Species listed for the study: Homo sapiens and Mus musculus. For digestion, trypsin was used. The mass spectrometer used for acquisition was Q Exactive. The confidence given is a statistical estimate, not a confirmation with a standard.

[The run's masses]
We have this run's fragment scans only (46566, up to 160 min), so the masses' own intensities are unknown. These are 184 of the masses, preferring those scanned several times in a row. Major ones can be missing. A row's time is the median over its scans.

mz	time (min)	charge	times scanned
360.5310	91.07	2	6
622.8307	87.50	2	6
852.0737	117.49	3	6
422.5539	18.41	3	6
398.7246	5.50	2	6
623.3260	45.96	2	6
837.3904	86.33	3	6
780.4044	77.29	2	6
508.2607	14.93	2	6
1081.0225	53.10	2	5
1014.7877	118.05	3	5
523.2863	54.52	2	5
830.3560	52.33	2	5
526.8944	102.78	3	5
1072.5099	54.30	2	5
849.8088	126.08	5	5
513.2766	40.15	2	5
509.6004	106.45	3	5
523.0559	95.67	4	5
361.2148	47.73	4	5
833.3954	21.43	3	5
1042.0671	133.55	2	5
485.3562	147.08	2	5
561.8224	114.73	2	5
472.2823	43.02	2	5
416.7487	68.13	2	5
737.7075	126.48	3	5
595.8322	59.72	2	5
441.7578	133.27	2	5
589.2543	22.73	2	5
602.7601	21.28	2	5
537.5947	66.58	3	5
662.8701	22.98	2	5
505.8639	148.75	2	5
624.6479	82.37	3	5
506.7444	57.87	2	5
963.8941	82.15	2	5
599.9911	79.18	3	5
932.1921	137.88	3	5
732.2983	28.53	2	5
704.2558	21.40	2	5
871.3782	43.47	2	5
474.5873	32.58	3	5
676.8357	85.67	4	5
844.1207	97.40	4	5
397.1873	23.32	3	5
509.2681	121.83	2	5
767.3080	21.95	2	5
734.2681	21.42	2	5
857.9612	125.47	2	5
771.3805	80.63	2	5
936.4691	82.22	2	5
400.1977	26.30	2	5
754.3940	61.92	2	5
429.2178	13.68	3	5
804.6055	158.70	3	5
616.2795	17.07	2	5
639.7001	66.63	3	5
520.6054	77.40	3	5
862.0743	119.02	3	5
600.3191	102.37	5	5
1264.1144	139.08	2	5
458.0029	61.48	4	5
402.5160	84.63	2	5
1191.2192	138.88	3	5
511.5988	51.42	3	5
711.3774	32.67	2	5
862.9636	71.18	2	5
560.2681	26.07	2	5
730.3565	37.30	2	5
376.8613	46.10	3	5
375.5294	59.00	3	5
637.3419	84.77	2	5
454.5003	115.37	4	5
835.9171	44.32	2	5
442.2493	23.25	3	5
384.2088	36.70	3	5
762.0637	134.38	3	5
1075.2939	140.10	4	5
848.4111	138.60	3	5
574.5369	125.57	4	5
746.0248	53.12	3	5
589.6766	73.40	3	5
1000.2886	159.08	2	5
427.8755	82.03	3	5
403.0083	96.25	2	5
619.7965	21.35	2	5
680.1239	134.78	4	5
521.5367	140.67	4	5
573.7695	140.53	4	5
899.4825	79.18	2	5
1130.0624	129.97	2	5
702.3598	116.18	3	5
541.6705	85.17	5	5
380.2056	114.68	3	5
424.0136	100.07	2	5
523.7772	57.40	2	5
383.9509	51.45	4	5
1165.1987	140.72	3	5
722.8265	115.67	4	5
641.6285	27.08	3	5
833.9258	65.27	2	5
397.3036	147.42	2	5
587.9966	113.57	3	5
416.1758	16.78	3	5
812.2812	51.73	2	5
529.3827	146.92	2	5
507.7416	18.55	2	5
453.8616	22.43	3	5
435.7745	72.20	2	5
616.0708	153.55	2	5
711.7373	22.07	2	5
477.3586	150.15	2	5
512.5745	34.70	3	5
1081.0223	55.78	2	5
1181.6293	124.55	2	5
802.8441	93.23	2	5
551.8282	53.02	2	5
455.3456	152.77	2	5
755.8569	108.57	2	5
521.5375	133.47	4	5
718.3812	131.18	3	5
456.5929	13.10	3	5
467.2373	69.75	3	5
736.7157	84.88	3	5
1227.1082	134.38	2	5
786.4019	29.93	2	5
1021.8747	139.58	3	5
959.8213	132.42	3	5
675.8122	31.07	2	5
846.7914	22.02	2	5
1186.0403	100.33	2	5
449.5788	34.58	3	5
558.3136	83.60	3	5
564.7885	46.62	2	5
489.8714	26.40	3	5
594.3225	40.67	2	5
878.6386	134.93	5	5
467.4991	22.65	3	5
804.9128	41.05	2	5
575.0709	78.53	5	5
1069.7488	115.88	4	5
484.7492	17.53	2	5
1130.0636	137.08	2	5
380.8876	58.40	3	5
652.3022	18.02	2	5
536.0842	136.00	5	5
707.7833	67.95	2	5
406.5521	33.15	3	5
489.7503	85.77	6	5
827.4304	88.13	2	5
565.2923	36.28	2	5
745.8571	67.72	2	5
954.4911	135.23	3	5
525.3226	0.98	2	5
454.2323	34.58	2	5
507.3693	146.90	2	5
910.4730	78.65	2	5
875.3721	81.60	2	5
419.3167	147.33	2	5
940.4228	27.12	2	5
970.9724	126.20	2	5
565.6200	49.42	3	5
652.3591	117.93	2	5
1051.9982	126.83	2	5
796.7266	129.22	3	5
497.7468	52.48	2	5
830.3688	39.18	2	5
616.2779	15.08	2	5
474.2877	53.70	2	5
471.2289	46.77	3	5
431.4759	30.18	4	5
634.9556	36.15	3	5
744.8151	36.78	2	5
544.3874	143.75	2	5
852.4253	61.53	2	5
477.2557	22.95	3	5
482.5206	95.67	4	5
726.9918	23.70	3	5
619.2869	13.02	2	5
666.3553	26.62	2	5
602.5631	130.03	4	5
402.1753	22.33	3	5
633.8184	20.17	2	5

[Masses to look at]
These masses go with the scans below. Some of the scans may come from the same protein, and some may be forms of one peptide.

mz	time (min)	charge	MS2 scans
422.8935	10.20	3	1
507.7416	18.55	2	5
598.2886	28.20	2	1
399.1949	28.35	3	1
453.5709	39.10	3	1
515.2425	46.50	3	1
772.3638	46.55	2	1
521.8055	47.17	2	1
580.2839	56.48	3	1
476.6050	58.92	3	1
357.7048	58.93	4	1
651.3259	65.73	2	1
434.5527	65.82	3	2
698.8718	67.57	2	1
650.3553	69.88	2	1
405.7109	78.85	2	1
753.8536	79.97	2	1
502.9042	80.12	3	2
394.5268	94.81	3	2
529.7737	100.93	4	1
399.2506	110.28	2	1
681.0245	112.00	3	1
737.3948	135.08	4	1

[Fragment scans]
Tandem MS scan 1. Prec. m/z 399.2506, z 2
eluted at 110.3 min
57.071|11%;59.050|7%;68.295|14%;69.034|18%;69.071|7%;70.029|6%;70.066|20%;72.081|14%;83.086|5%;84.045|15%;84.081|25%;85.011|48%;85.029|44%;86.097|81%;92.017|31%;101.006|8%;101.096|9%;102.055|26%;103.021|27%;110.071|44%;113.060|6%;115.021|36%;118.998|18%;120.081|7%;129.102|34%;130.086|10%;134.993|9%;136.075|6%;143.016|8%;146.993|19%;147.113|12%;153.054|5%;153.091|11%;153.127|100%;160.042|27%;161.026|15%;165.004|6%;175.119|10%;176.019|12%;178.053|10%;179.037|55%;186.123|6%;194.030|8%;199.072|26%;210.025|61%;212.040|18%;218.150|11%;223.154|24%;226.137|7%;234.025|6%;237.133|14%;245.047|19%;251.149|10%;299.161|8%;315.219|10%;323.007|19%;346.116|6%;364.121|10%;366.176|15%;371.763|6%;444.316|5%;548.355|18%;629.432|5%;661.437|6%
Rank 1: no confident match

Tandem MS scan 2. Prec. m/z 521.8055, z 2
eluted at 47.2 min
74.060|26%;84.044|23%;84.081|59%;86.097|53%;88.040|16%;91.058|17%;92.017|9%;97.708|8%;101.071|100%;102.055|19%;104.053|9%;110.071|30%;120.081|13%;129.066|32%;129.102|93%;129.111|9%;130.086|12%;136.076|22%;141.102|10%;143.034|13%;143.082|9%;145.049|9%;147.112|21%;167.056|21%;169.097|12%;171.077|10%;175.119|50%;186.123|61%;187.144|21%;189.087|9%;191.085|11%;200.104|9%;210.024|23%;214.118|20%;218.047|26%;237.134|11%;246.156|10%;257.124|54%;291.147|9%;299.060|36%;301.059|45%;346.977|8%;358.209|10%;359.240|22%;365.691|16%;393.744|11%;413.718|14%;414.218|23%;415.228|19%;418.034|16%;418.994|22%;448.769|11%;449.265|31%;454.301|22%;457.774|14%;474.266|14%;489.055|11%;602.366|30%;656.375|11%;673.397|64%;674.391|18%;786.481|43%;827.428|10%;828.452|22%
Rank 1: GAQLAKDIAR
ID confidence: secure
From: U2 small nuclear ribonucleoprotein A' (SNRPA1, P09661, Homo sapiens)
Annotated peaks:
84.044,imm(Q-17)
84.081,imm(K-17)
86.097,imm(L/I)
88.040,imm(D)
101.071,a2
129.066,b2
175.119,y1
246.156,y2
257.124,b3
359.240,y3
393.744,y7(2+)
448.769,y8-18(2+)
449.265,y8-17(2+)
457.774,y8(2+)
474.266,y4
602.366,y5
656.375,y6-17
673.397,y6
786.481,y7

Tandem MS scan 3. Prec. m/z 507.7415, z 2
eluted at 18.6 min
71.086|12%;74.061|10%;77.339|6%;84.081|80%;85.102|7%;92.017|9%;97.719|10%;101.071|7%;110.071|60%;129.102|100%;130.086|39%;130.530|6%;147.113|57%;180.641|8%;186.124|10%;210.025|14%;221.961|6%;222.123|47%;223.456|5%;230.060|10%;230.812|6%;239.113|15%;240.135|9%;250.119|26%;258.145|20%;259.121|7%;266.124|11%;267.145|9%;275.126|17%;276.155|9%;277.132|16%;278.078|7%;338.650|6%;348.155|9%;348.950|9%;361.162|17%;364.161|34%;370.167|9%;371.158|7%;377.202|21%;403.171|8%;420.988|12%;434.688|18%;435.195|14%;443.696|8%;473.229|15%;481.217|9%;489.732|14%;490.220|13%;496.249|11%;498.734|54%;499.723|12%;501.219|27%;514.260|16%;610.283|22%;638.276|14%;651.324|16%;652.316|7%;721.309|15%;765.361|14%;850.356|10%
Rank 1: not identified

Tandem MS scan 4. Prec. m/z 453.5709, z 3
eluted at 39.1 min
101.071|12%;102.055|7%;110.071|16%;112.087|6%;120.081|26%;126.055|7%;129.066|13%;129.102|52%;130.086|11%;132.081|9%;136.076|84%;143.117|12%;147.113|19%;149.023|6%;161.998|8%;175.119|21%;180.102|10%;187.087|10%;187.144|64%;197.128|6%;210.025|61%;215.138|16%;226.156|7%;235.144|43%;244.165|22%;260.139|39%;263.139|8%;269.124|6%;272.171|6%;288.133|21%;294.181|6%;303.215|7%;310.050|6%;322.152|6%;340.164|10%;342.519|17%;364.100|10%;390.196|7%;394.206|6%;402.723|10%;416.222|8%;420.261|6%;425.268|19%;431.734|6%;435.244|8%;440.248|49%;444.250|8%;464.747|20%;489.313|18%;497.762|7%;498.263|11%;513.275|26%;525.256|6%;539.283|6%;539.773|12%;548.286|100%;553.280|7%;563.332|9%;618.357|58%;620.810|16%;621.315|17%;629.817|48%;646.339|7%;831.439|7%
Rank 1: none found

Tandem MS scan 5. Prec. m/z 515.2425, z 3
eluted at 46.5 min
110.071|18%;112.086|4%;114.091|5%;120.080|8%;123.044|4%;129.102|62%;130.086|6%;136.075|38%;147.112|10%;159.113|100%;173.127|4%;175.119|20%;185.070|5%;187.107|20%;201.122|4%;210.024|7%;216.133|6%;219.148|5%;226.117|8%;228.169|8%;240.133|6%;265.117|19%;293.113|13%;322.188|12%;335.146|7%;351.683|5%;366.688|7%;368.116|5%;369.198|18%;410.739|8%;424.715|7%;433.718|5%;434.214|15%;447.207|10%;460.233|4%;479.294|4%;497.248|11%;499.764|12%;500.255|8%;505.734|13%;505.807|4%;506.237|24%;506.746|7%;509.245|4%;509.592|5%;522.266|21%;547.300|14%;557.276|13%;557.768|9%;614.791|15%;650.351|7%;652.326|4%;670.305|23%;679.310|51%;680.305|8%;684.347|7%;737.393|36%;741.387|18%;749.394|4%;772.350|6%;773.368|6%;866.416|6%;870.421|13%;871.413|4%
Rank 1: SVEDDKEGHLVC(cam)R
ID confidence: secure
From: Dual specificity protein kinase CLK3 (CLK3, P49761, Homo sapiens)
Annotated peaks:
110.071,imm(H)
112.086,imm(R-17)
159.113,a2
175.119,y1
187.107,b2
335.146,y2
434.214,y3
499.764,y8(2+)
509.245,p-18(3+)
547.300,y4
557.276,y9(2+)
614.791,y10(2+)
670.305,y11-18(2+)
679.310,y11(2+)
741.387,y6
870.421,y7

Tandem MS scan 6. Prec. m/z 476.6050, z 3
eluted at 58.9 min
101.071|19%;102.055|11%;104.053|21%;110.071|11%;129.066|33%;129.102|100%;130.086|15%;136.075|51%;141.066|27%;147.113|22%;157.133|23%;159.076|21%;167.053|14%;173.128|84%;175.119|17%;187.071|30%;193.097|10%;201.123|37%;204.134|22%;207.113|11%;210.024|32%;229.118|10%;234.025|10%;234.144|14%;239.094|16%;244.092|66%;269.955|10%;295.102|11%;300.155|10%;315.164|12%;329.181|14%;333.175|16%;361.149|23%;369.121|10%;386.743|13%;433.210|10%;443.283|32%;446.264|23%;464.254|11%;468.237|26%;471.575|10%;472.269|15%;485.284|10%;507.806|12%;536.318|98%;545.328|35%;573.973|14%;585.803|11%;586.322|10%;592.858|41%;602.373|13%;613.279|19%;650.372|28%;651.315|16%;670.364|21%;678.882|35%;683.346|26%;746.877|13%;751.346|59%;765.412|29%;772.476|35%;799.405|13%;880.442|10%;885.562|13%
Rank 1: AGDLGEIGLNKGRK
ID confidence: secure
From: G patch domain-containing protein 1 (GPATCH1, Q9BRR8, Homo sapiens)
Annotated peaks:
101.071,a2
102.055,imm(E)
129.066,b2
129.102,y1-18
130.086,y1-17
147.113,y1
244.092,b3
300.155,LGE internal
386.743,y7(2+)
443.283,y8(2+)
507.806,y9(2+)
536.318,y10(2+)
592.858,y11(2+)
602.373,y5
650.372,y12(2+)
670.364,y13-17(2+)
678.882,y13(2+)
772.476,y7
885.562,y8

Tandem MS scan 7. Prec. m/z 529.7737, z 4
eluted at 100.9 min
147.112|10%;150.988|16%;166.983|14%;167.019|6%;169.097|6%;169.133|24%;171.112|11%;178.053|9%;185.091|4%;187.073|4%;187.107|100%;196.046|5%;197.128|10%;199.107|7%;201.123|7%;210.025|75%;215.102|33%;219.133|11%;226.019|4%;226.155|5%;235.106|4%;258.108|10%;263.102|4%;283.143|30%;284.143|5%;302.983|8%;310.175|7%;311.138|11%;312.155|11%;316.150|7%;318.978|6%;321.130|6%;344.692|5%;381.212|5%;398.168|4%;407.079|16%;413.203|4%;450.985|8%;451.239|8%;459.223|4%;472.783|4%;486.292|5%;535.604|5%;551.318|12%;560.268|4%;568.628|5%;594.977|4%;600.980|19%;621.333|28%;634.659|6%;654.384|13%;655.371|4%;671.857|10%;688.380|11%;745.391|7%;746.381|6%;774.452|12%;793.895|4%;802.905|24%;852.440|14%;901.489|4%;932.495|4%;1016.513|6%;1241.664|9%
Rank 1: DVTPVDFTPKDNVHGLAYK
ID confidence: secure
From: G patch domain-containing protein 1 (GPATCH1, Q9BRR8, Homo sapiens)
Annotated peaks:
147.112,y1
169.133,PV-28 internal
171.112,GL internal
187.107,a2
197.128,PV internal
199.107,TP internal
201.123,VT internal
215.102,b2
226.155,PK internal
235.106,AY internal
263.102,DF internal
310.175,y2
312.155,PVD internal
316.150,b3
344.692,y6(2+)
381.212,y3
413.203,b4
450.985,y16(4+)
451.239,y16(4+) M+1
459.223,PVDF internal
535.604,y14(3+)
551.318,y5
560.268,PVDFT internal
568.628,y15(3+)
600.980,y16(3+)
621.333,y11(2+)
634.659,y17(3+)
671.857,y12(2+)
688.380,y6
745.391,y13(2+)
793.895,y14-18(2+)
802.905,y14(2+)
852.440,y15(2+)
901.489,y8
1016.513,y9
1241.664,y11

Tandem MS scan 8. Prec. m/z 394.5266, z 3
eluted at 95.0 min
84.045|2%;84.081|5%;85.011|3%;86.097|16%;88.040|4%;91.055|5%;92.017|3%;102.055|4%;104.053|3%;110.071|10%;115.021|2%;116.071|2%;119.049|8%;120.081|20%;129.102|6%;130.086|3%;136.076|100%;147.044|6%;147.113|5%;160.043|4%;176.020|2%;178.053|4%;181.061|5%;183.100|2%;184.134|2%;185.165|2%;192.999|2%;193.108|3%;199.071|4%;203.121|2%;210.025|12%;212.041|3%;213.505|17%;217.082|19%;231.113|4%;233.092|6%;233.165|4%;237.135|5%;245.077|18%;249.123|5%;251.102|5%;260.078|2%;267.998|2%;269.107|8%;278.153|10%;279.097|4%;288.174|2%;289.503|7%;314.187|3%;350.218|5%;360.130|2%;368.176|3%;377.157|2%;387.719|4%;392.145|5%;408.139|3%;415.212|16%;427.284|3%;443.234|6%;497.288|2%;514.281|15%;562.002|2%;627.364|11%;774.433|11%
Rank 1: YDEFLVHMK
ID confidence: secure
From: G patch domain-containing protein 1 (GPATCH1, Q9BRR8, Homo sapiens)
Annotated peaks:
84.045,imm(E-18)
84.081,imm(K-17)
86.097,imm(L/I)
88.040,imm(D)
102.055,imm(E)
104.053,imm(M)
110.071,imm(H)
120.081,imm(F)
129.102,y1-18
130.086,y1-17
136.076,imm(Y)
147.113,y1
217.082,DE-28 internal
237.135,VH internal
245.077,DE internal
251.102,a2
269.107,HM internal
278.153,y2
279.097,b2
314.187,y5(2+)
350.218,LVH internal
368.176,VHM internal
387.719,y6(2+)
392.145,DEF internal
408.139,b3
415.212,y3
443.234,y7-18(2+)
497.288,FLVH internal
514.281,y4
627.364,y5
774.433,y6

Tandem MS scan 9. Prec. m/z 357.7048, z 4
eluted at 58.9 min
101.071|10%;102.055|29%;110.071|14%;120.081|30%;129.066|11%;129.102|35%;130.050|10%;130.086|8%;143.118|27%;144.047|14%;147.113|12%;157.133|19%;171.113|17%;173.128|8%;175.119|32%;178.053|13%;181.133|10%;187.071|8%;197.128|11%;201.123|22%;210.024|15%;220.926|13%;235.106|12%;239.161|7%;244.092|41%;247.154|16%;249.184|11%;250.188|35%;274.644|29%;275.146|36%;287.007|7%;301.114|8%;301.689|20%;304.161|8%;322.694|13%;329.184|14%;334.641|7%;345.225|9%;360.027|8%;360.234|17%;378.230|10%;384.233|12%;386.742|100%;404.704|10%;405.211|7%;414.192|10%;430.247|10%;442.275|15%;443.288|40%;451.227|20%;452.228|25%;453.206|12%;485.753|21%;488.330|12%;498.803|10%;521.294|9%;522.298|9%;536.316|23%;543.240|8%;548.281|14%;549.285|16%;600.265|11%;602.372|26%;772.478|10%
The same neutral mass as scan 6, in a different charge state and at about the same time. Shared peaks include scan 6's b2, b3, y1, y5, y7, y7(2+), y8(2+) and y10(2+).
Rank 1: AGDLGEIGLNKGRK
ID confidence: secure
From: G patch domain-containing protein 1 (GPATCH1, Q9BRR8, Homo sapiens)
Annotated peaks:
101.071,a2
102.055,imm(E)
129.066,b2
129.102,y1-18
130.086,y1-17
147.113,y1
244.092,b3
301.689,y5(2+)
360.234,y3
378.230,y7-17(2+)
386.742,y7(2+)
443.288,y8(2+)
488.330,y4
498.803,y9-18(2+)
536.316,y10(2+)
543.240,b6
602.372,y5
772.478,y7
Likely interfering peptide: VQRHPFER/3 at m/z 356.86, with y1 175.119, y2 304.161, b3 384.233, y3 451.227, b4 521.294, y4 548.281

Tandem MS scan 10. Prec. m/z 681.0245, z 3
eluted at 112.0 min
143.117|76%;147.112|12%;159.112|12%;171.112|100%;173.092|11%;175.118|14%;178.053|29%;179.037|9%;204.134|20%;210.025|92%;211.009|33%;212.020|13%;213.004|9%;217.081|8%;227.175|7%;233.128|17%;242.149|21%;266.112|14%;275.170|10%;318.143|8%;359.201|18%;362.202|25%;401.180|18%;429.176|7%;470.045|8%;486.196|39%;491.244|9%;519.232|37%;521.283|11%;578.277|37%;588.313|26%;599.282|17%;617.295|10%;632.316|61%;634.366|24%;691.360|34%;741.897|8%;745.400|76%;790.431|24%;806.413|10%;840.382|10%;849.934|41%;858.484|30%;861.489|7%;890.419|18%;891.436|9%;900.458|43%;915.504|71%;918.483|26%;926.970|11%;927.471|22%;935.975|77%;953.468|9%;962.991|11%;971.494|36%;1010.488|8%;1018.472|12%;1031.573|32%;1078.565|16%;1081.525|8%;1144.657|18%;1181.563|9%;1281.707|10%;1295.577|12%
Rank 1: VAATSENSHLLQVLSESAGK
ID confidence: secure
From: G patch domain-containing protein 1 (GPATCH1, Q9BRR8, Homo sapiens)
Annotated peaks:
143.117,a2
147.112,y1
171.112,b2
173.092,y4-17(2+)
204.134,y2
217.081,SE internal
227.175,LL internal
242.149,b3
275.170,y3
362.202,y4
491.244,y5
578.277,y6
691.360,y7
741.897,y14(2+)
790.431,y8
806.413,y15(2+)
849.934,y16(2+)
900.458,y17(2+)
918.483,y9
926.970,y18-18(2+)
927.471,y18-18(2+) M+1
935.975,y18(2+)
971.494,y19(2+)
1010.488,b10
1031.573,y10
1144.657,y11
1281.707,y12

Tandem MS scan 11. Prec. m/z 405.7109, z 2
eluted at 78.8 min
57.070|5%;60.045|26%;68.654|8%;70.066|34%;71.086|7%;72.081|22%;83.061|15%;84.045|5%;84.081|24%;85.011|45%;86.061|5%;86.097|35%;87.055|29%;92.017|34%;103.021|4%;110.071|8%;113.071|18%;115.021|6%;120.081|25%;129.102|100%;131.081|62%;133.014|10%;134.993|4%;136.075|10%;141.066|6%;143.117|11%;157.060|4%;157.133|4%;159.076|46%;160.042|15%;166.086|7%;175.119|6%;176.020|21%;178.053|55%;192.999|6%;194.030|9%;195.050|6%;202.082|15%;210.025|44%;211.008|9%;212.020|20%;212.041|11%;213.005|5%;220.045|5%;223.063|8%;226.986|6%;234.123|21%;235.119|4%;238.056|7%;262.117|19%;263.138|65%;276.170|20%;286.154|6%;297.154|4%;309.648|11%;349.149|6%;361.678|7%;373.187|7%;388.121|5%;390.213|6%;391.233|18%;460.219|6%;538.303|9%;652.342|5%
Rank 1: ASNFKPF
ID confidence: secure
From: G patch domain-containing protein 1 (GPATCH1, Q9BRR8, Homo sapiens)
Annotated peaks:
60.045,imm(S)
70.066,imm(P)
84.081,imm(K-17)
87.055,imm(N)
120.081,imm(F)
131.081,a2
141.066,b2-18
159.076,b2
166.086,y1
263.138,y2
349.149,SNF internal
361.678,y6-17(2+)
390.213,NFK internal
391.233,y3
538.303,y4
652.342,y5

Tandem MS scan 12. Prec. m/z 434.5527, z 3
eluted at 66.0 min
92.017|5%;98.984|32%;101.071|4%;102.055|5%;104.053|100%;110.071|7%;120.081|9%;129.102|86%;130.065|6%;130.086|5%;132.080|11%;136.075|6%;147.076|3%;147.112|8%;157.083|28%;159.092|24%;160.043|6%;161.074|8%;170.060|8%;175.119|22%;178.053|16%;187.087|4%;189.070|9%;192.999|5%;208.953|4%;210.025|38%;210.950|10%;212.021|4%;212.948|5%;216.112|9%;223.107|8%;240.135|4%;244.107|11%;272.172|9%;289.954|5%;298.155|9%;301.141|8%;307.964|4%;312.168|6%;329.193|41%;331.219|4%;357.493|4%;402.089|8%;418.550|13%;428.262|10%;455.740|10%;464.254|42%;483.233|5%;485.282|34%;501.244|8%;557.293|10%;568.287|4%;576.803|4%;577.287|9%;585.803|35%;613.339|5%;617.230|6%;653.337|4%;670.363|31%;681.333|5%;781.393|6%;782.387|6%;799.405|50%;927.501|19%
Rank 1: MGWKEGQGVGPR
ID confidence: secure
From: G patch domain-containing protein 1 (GPATCH1, Q9BRR8, Homo sapiens)
Annotated peaks:
101.071,imm(Q)
102.055,imm(E)
104.053,imm(M)
159.092,imm(W)
161.074,a2
175.119,y1
189.070,b2
216.112,GW-28 internal
244.107,GW internal
272.172,y2
312.168,y3-17
329.193,y3
428.262,y4
455.740,y9-17(2+)
464.254,y9(2+)
485.282,y5
501.244,GWKE internal
557.293,y10(2+)
576.803,y11-18(2+)
577.287,y11-17(2+)
585.803,y11(2+)
613.339,y6
653.337,y7-17
670.363,y7
781.393,y8-18
799.405,y8
927.501,y9

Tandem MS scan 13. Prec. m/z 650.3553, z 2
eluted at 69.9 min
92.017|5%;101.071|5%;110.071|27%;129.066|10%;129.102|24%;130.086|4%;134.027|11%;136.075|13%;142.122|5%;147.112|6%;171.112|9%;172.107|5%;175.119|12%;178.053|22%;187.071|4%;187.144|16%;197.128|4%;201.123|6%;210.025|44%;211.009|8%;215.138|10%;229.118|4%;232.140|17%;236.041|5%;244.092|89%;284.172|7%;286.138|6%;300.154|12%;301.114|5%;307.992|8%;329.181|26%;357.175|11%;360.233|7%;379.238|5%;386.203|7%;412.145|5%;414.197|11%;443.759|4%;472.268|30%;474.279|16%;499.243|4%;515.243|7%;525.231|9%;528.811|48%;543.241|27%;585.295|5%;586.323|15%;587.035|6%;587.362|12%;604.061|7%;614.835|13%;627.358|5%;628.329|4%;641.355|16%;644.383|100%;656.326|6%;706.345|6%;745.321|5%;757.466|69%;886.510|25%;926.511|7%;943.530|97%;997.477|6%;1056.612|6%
Relative to scan 9, this peptide measures about 128.09 Da lighter. Shared peaks include scan 9's b2, b3 and b6. Moved by the same mass, divided by the ion's charge: scan 9's y3 to 232.140 (y2 here), y4 to 360.233 (y3 here), y5 to 474.279 (y4 here), y7 to 644.383 (y6 here), y8(2+) to 379.238 (y7(2+) here).
Rank 1: AGDLGEIGLNKGR
ID confidence: secure
From: G patch domain-containing protein 1 (GPATCH1, Q9BRR8, Homo sapiens)
Annotated peaks:
101.071,a2
129.066,b2
171.112,LG internal
175.119,y1
187.071,GE internal
201.123,DL-28 internal
229.118,DL internal
232.140,y2
244.092,b3
286.138,GDL internal
300.154,LGE internal
329.181,a4
357.175,b4
360.233,y3
379.238,y7(2+)
386.203,a5
414.197,b5
443.759,y8(2+)
472.268,y9(2+)
474.279,y4
515.243,a6
525.231,b6-18
528.811,y10(2+)
543.241,b6
586.323,y11(2+)
587.362,y5
614.835,y12(2+)
627.358,y6-17
628.329,a7
644.383,y6
656.326,b7
757.466,y7
886.510,y8
926.511,y9-17
943.530,y9
1056.612,y10

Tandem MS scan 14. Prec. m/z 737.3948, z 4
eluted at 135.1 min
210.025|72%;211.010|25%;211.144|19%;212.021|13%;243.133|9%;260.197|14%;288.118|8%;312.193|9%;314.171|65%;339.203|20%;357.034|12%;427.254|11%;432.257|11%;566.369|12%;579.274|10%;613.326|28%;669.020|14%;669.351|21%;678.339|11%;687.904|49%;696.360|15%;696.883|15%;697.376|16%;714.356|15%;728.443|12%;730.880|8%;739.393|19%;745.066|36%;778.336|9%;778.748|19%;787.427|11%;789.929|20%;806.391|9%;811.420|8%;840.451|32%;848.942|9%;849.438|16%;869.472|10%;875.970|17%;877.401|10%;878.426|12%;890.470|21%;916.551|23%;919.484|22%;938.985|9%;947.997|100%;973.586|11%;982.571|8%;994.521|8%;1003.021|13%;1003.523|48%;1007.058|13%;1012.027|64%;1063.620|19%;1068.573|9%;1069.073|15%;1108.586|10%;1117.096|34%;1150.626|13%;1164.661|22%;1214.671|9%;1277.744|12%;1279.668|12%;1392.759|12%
Rank 1: AELLGETPIQGSATSVLEFLSQKDKER
ID confidence: secure
From: G patch domain-containing protein 1 (GPATCH1, Q9BRR8, Homo sapiens)
Annotated peaks:
211.144,PI internal
243.133,EL internal
288.118,GET internal
312.193,TPI internal
314.171,b3
339.203,PIQ internal
427.254,b4
432.257,y3
613.326,b6
696.360,b7-18
696.883,y11(2+)
745.066,y20(3+)
778.748,y21(3+)
789.929,y13(2+)
811.420,b8
840.451,y14(2+)
875.970,y15(2+)
890.470,y7
919.484,y16(2+)
938.985,y17-18(2+)
947.997,y17(2+)
1003.021,y18-18(2+)
1003.523,y18-17(2+)
1012.027,y18(2+)
1068.573,y19(2+)
1069.073,y19(2+) M+1
1108.586,y20-17(2+)
1117.096,y20(2+)
1150.626,y9
1279.668,y10
1392.759,y11

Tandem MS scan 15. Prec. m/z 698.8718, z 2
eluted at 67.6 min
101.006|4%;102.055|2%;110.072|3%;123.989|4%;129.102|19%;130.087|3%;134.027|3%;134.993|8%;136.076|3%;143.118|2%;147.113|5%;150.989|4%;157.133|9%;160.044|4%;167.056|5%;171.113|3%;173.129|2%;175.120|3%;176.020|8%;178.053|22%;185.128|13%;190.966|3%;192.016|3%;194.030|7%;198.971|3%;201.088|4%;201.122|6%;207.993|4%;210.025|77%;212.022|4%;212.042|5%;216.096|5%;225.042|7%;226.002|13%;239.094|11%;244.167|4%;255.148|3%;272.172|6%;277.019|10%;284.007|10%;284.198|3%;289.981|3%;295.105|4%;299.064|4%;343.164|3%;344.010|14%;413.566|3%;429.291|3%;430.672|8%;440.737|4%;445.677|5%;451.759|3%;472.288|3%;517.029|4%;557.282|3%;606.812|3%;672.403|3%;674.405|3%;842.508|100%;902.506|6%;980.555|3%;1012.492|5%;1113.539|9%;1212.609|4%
Rank 1: AIVTTDDFASKTK
ID confidence: probable
From: G patch domain-containing protein 1 (GPATCH1, Q9BRR8, Homo sapiens)
Annotated peaks:
129.102,y1-18
130.087,y1-17
147.113,y1
157.133,a2
185.128,b2
284.198,b3
557.282,y10(2+)
606.812,y11(2+)
1012.492,y9
1113.539,y10
1212.609,y11

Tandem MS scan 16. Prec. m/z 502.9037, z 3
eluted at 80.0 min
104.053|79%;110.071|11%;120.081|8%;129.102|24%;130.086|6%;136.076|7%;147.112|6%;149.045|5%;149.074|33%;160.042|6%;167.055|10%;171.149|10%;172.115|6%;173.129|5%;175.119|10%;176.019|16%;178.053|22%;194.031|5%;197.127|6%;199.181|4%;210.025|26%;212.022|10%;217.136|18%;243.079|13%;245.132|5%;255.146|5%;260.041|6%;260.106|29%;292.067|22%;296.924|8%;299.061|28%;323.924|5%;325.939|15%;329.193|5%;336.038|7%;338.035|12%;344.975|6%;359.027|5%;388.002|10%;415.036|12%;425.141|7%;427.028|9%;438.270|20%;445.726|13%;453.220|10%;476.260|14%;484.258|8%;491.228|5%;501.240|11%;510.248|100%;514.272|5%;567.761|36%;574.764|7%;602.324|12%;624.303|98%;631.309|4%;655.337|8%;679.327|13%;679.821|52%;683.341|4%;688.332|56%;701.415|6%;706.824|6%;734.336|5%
Rank 1: MQIDEREEFGPR
ID confidence: secure
From: G patch domain-containing protein 1 (GPATCH1, Q9BRR8, Homo sapiens)
Annotated peaks:
104.053,imm(M)
120.081,imm(F)
175.119,y1
243.079,b2-17
255.146,y2-17
260.106,b2
329.193,y3
445.726,y7(2+)
476.260,y4
501.240,y8-18(2+)
510.248,y8(2+)
567.761,y9(2+)
624.303,y10(2+)
679.327,y11-18(2+)
679.821,y11-17(2+)
688.332,y11(2+)

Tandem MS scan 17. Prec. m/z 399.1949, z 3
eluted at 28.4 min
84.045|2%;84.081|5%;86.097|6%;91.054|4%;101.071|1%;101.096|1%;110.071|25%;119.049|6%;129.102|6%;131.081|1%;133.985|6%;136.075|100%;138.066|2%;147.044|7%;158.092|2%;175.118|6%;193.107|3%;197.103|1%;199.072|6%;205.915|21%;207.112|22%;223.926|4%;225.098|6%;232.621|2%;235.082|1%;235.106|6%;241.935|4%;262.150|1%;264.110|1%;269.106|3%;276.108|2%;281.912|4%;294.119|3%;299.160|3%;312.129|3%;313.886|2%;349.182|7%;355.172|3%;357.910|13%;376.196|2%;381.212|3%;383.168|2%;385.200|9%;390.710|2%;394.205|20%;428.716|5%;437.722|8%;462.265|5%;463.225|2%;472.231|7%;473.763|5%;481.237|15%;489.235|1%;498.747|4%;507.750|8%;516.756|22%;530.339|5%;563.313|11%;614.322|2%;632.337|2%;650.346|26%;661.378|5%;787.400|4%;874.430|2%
Rank 1: YASSHSTLSSR
ID confidence: secure
From: G patch domain-containing protein 1 (GPATCH1, Q9BRR8, Homo sapiens)
Annotated peaks:
86.097,imm(L/I)
110.071,imm(H)
136.075,imm(Y)
158.092,y1-17
175.118,y1
197.103,SH-28 internal
207.112,a2
225.098,SH internal
235.106,b2
262.150,y2
294.119,SSH-18 internal
312.129,SSH internal
349.182,y3
383.168,ASSH internal
385.200,y7-18(2+)
394.205,y7(2+)
428.716,y8-18(2+)
437.722,y8(2+)
462.265,y4
472.231,y9-18(2+)
481.237,y9(2+)
507.750,y10-18(2+)
516.756,y10(2+)
563.313,y5
632.337,y6-18
650.346,y6
787.400,y7
874.430,y8

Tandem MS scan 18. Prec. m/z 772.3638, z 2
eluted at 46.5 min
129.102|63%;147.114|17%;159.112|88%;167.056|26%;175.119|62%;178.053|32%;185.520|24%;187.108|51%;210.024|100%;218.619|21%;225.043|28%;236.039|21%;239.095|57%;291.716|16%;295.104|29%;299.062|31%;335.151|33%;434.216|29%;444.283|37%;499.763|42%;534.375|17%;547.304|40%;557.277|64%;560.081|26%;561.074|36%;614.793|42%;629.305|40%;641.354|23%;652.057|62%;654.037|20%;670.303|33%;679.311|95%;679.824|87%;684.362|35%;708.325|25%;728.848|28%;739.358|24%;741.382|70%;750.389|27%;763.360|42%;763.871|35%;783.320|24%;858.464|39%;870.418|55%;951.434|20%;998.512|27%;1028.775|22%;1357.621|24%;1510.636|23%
The same neutral mass as scan 5, in a different charge state and at about the same time. The peaks in common include scan 5's y3, y4, y6, y7, y8(2+), y9(2+), y10(2+) and y11(2+).
Rank 1: SVEDDKEGHLVC(cam)R
ID confidence: secure
From: Dual specificity protein kinase CLK3 (CLK3, P49761, Homo sapiens)
Annotated peaks:
159.112,a2
175.119,y1
187.108,b2
335.151,y2
434.216,y3
499.763,y8(2+)
547.304,y4
557.277,y9(2+)
614.793,y10(2+)
670.303,y11-18(2+)
679.311,y11(2+)
684.362,y5
728.848,y12(2+)
741.382,y6
763.360,p-18(2+)
870.418,y7
998.512,y8
1357.621,y11

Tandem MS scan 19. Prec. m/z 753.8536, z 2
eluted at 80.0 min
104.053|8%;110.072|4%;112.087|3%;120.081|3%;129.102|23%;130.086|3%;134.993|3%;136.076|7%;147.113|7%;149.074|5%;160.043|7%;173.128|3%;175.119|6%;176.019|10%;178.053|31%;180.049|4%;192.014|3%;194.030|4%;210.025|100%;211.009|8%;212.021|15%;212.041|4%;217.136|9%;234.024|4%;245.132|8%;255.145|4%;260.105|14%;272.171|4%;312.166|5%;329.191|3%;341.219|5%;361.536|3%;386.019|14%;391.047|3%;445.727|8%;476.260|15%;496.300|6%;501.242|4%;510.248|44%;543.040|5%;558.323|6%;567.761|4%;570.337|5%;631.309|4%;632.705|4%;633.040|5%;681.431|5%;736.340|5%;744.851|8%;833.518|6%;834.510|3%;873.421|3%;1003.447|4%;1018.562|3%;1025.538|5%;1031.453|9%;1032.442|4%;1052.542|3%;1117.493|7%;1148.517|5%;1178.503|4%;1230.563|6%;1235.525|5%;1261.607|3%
Same neutral mass as scan 16, at another charge and at about the same time. Recurring here: that scan's b2, y1, y3, y4, y7(2+), y8(2+) and y9(2+).
Rank 1: MQIDEREEFGPR
ID confidence: secure
From: G patch domain-containing protein 1 (GPATCH1, Q9BRR8, Homo sapiens)
Annotated peaks:
104.053,imm(M)
112.087,imm(R-17)
120.081,imm(F)
175.119,y1
255.145,y2-17
260.105,b2
272.171,y2
312.166,y3-17
329.191,y3
445.727,y7(2+)
476.260,y4
501.242,y8-18(2+)
510.248,y8(2+)
567.761,y9(2+)
744.851,p-18(2+)
873.421,y7-17
1003.447,a8
1031.453,b8
1117.493,y9-17
1178.503,b9
1230.563,y10-17
1235.525,b10

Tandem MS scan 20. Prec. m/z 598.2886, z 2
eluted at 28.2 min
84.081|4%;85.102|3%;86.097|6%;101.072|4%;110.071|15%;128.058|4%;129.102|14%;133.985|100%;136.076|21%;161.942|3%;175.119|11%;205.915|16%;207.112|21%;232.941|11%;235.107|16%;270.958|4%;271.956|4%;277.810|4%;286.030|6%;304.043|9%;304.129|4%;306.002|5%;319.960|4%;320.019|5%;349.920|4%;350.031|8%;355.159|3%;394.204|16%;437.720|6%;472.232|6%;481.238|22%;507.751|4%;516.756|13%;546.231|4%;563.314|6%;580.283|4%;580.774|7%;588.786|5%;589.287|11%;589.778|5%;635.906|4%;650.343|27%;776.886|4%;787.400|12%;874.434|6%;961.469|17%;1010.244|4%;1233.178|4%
Same neutral mass as scan 17, in a different charge state and at about the same time. Shared peaks include scan 17's y5, y6, y7, y7(2+), y8, y8(2+), y9(2+) and y10(2+).
Rank 1: YASSHSTLSSR
ID confidence: secure
From: G patch domain-containing protein 1 (GPATCH1, Q9BRR8, Homo sapiens)
Annotated peaks:
86.097,imm(L/I)
110.071,imm(H)
136.076,imm(Y)
175.119,y1
207.112,a2
235.107,b2
304.129,b3-18
394.204,y7(2+)
437.720,y8(2+)
472.232,y9-18(2+)
481.238,y9(2+)
507.751,y10-18(2+)
516.756,y10(2+)
546.231,b5
563.314,y5
589.287,p-18(2+)
589.778,p-17(2+)
650.343,y6
787.400,y7
874.434,y8
961.469,y9

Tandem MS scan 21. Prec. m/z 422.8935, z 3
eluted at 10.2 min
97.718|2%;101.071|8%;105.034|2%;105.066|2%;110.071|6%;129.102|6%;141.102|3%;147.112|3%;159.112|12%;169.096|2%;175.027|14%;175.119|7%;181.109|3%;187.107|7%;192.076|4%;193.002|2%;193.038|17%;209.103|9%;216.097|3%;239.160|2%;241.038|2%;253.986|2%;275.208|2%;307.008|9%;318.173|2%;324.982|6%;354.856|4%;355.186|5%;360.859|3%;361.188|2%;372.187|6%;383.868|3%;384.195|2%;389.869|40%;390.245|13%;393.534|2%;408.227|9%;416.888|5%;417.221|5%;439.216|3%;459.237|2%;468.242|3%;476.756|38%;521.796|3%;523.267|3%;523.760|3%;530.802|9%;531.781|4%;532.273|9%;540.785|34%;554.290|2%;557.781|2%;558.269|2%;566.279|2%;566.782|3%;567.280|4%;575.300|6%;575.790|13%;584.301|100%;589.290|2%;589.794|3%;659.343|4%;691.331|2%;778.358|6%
Rank 1: VSQHRGPDKSR
ID confidence: secure
From: G patch domain-containing protein 1 (GPATCH1, Q9BRR8, Homo sapiens)
Annotated peaks:
101.071,imm(Q)
110.071,imm(H)
159.112,a2
169.096,b2-18
175.119,y1
187.107,b2
216.097,SQ internal
318.173,y8(3+)
360.859,y9(3+)
389.869,y10(3+)
390.245,y3
408.227,y7(2+)
416.888,p-18(3+)
417.221,p-17(3+)
439.216,b8(2+)
468.242,y8-17(2+)
476.756,y8(2+)
531.781,y9-18(2+)
532.273,y9-17(2+)
540.785,y9(2+)
575.300,y10-18(2+)
575.790,y10-17(2+)
584.301,y10(2+)
659.343,y6

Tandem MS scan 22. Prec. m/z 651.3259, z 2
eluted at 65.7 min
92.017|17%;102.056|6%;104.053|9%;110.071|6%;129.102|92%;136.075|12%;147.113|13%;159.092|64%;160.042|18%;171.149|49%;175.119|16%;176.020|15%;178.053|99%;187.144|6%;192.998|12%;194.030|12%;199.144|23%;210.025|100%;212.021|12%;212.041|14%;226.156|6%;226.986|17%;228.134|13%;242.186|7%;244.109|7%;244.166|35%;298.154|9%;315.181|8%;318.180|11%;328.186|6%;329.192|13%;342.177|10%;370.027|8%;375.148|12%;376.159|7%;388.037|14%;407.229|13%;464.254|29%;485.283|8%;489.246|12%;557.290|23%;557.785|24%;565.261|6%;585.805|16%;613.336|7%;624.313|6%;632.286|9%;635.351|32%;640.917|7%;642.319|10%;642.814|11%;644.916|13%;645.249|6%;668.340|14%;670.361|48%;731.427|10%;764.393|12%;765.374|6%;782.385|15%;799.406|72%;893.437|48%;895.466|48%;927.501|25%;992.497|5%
The same neutral mass as scan 12, at another charge and at about the same time. The peaks in common include that scan's y5, y6, y7, y8, y9, y9(2+), y10(2+) and y11(2+).
Rank 1: MGWKEGQGVGPR
ID confidence: secure
From: G patch domain-containing protein 1 (GPATCH1, Q9BRR8, Homo sapiens)
Annotated peaks:
102.056,imm(E)
104.053,imm(M)
159.092,imm(W)
175.119,y1
329.192,y3
342.177,GQGV internal
375.148,b3
464.254,y9(2+)
485.283,y5
557.290,y10(2+)
585.805,y11(2+)
613.336,y6
632.286,b5
642.319,p-18(2+)
642.814,p-17(2+)
670.361,y7
782.385,y8-17
799.406,y8
927.501,y9

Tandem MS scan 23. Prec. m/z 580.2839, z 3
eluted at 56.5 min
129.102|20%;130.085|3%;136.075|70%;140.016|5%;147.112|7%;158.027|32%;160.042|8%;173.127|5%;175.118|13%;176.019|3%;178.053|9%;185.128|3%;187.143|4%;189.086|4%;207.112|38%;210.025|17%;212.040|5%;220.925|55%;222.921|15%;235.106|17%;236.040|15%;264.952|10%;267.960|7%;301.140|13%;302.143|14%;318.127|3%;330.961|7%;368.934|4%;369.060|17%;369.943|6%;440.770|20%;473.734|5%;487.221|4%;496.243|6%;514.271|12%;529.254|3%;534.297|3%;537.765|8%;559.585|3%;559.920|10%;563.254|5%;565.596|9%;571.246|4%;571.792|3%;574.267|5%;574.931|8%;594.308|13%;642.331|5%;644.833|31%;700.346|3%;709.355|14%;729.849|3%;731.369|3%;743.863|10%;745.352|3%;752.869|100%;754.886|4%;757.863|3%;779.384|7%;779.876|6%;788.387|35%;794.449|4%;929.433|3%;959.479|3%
Rank 1: YASETLQAQSEEARR
ID confidence: secure
From: Pre-mRNA-splicing factor ISY1 homolog (ISY1, Q9ULR0, Homo sapiens)
Annotated peaks:
136.075,imm(Y)
175.118,y1
207.112,a2
235.106,b2
318.127,SET internal
473.734,y8(2+)
514.271,y4-17
529.254,y9-17(2+)
537.765,y9(2+)
594.308,y10(2+)
642.331,y5-18
644.833,y11(2+)
700.346,y12-18(2+)
709.355,y12(2+)
743.863,y13-18(2+)
752.869,y13(2+)
779.384,y14-18(2+)
779.876,y14-17(2+)
788.387,y14(2+)
929.433,y8-17

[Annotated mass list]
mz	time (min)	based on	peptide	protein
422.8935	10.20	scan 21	VSQHRGPDKSR	GPATCH1
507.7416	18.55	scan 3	not assigned	-
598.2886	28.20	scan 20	YASSHSTLSSR	GPATCH1
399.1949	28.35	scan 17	YASSHSTLSSR	GPATCH1
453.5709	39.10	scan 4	not assigned	-
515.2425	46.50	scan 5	SVEDDKEGHLVC(cam)R	CLK3
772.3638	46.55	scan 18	SVEDDKEGHLVC(cam)R	CLK3
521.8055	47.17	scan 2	GAQLAKDIAR	SNRPA1
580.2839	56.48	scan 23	YASETLQAQSEEARR	ISY1
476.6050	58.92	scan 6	AGDLGEIGLNKGRK	GPATCH1
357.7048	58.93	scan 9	AGDLGEIGLNKGRK	GPATCH1
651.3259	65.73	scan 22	MGWKEGQGVGPR	GPATCH1
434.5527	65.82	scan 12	MGWKEGQGVGPR	GPATCH1
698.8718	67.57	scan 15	AIVTTDDFASKTK	GPATCH1
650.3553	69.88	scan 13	AGDLGEIGLNKGR	GPATCH1
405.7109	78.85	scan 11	ASNFKPF	GPATCH1
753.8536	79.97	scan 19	MQIDEREEFGPR	GPATCH1
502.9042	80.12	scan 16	MQIDEREEFGPR	GPATCH1
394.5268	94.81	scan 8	YDEFLVHMK	GPATCH1
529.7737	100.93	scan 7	DVTPVDFTPKDNVHGLAYK	GPATCH1
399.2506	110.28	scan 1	not assigned	-
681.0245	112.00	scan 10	VAATSENSHLLQVLSESAGK	GPATCH1
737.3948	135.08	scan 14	AELLGETPIQGSATSVLEFLSQKDKER	GPATCH1

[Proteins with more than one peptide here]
- Scans 6, 7, 8, 9, 10, 11, 12, 13, 14, 15, 16, 17, 19, 20, 21 and 22: 12 peptides of G patch domain-containing protein 1 (GPATCH1, Q9BRR8, Homo sapiens). These scans cover residues 109-121, 163-174, 221-239, 265-278, 381-400, 419-445, 500-506, 516-524, 558-568, 669-679 and 822-833 of its 931 residues.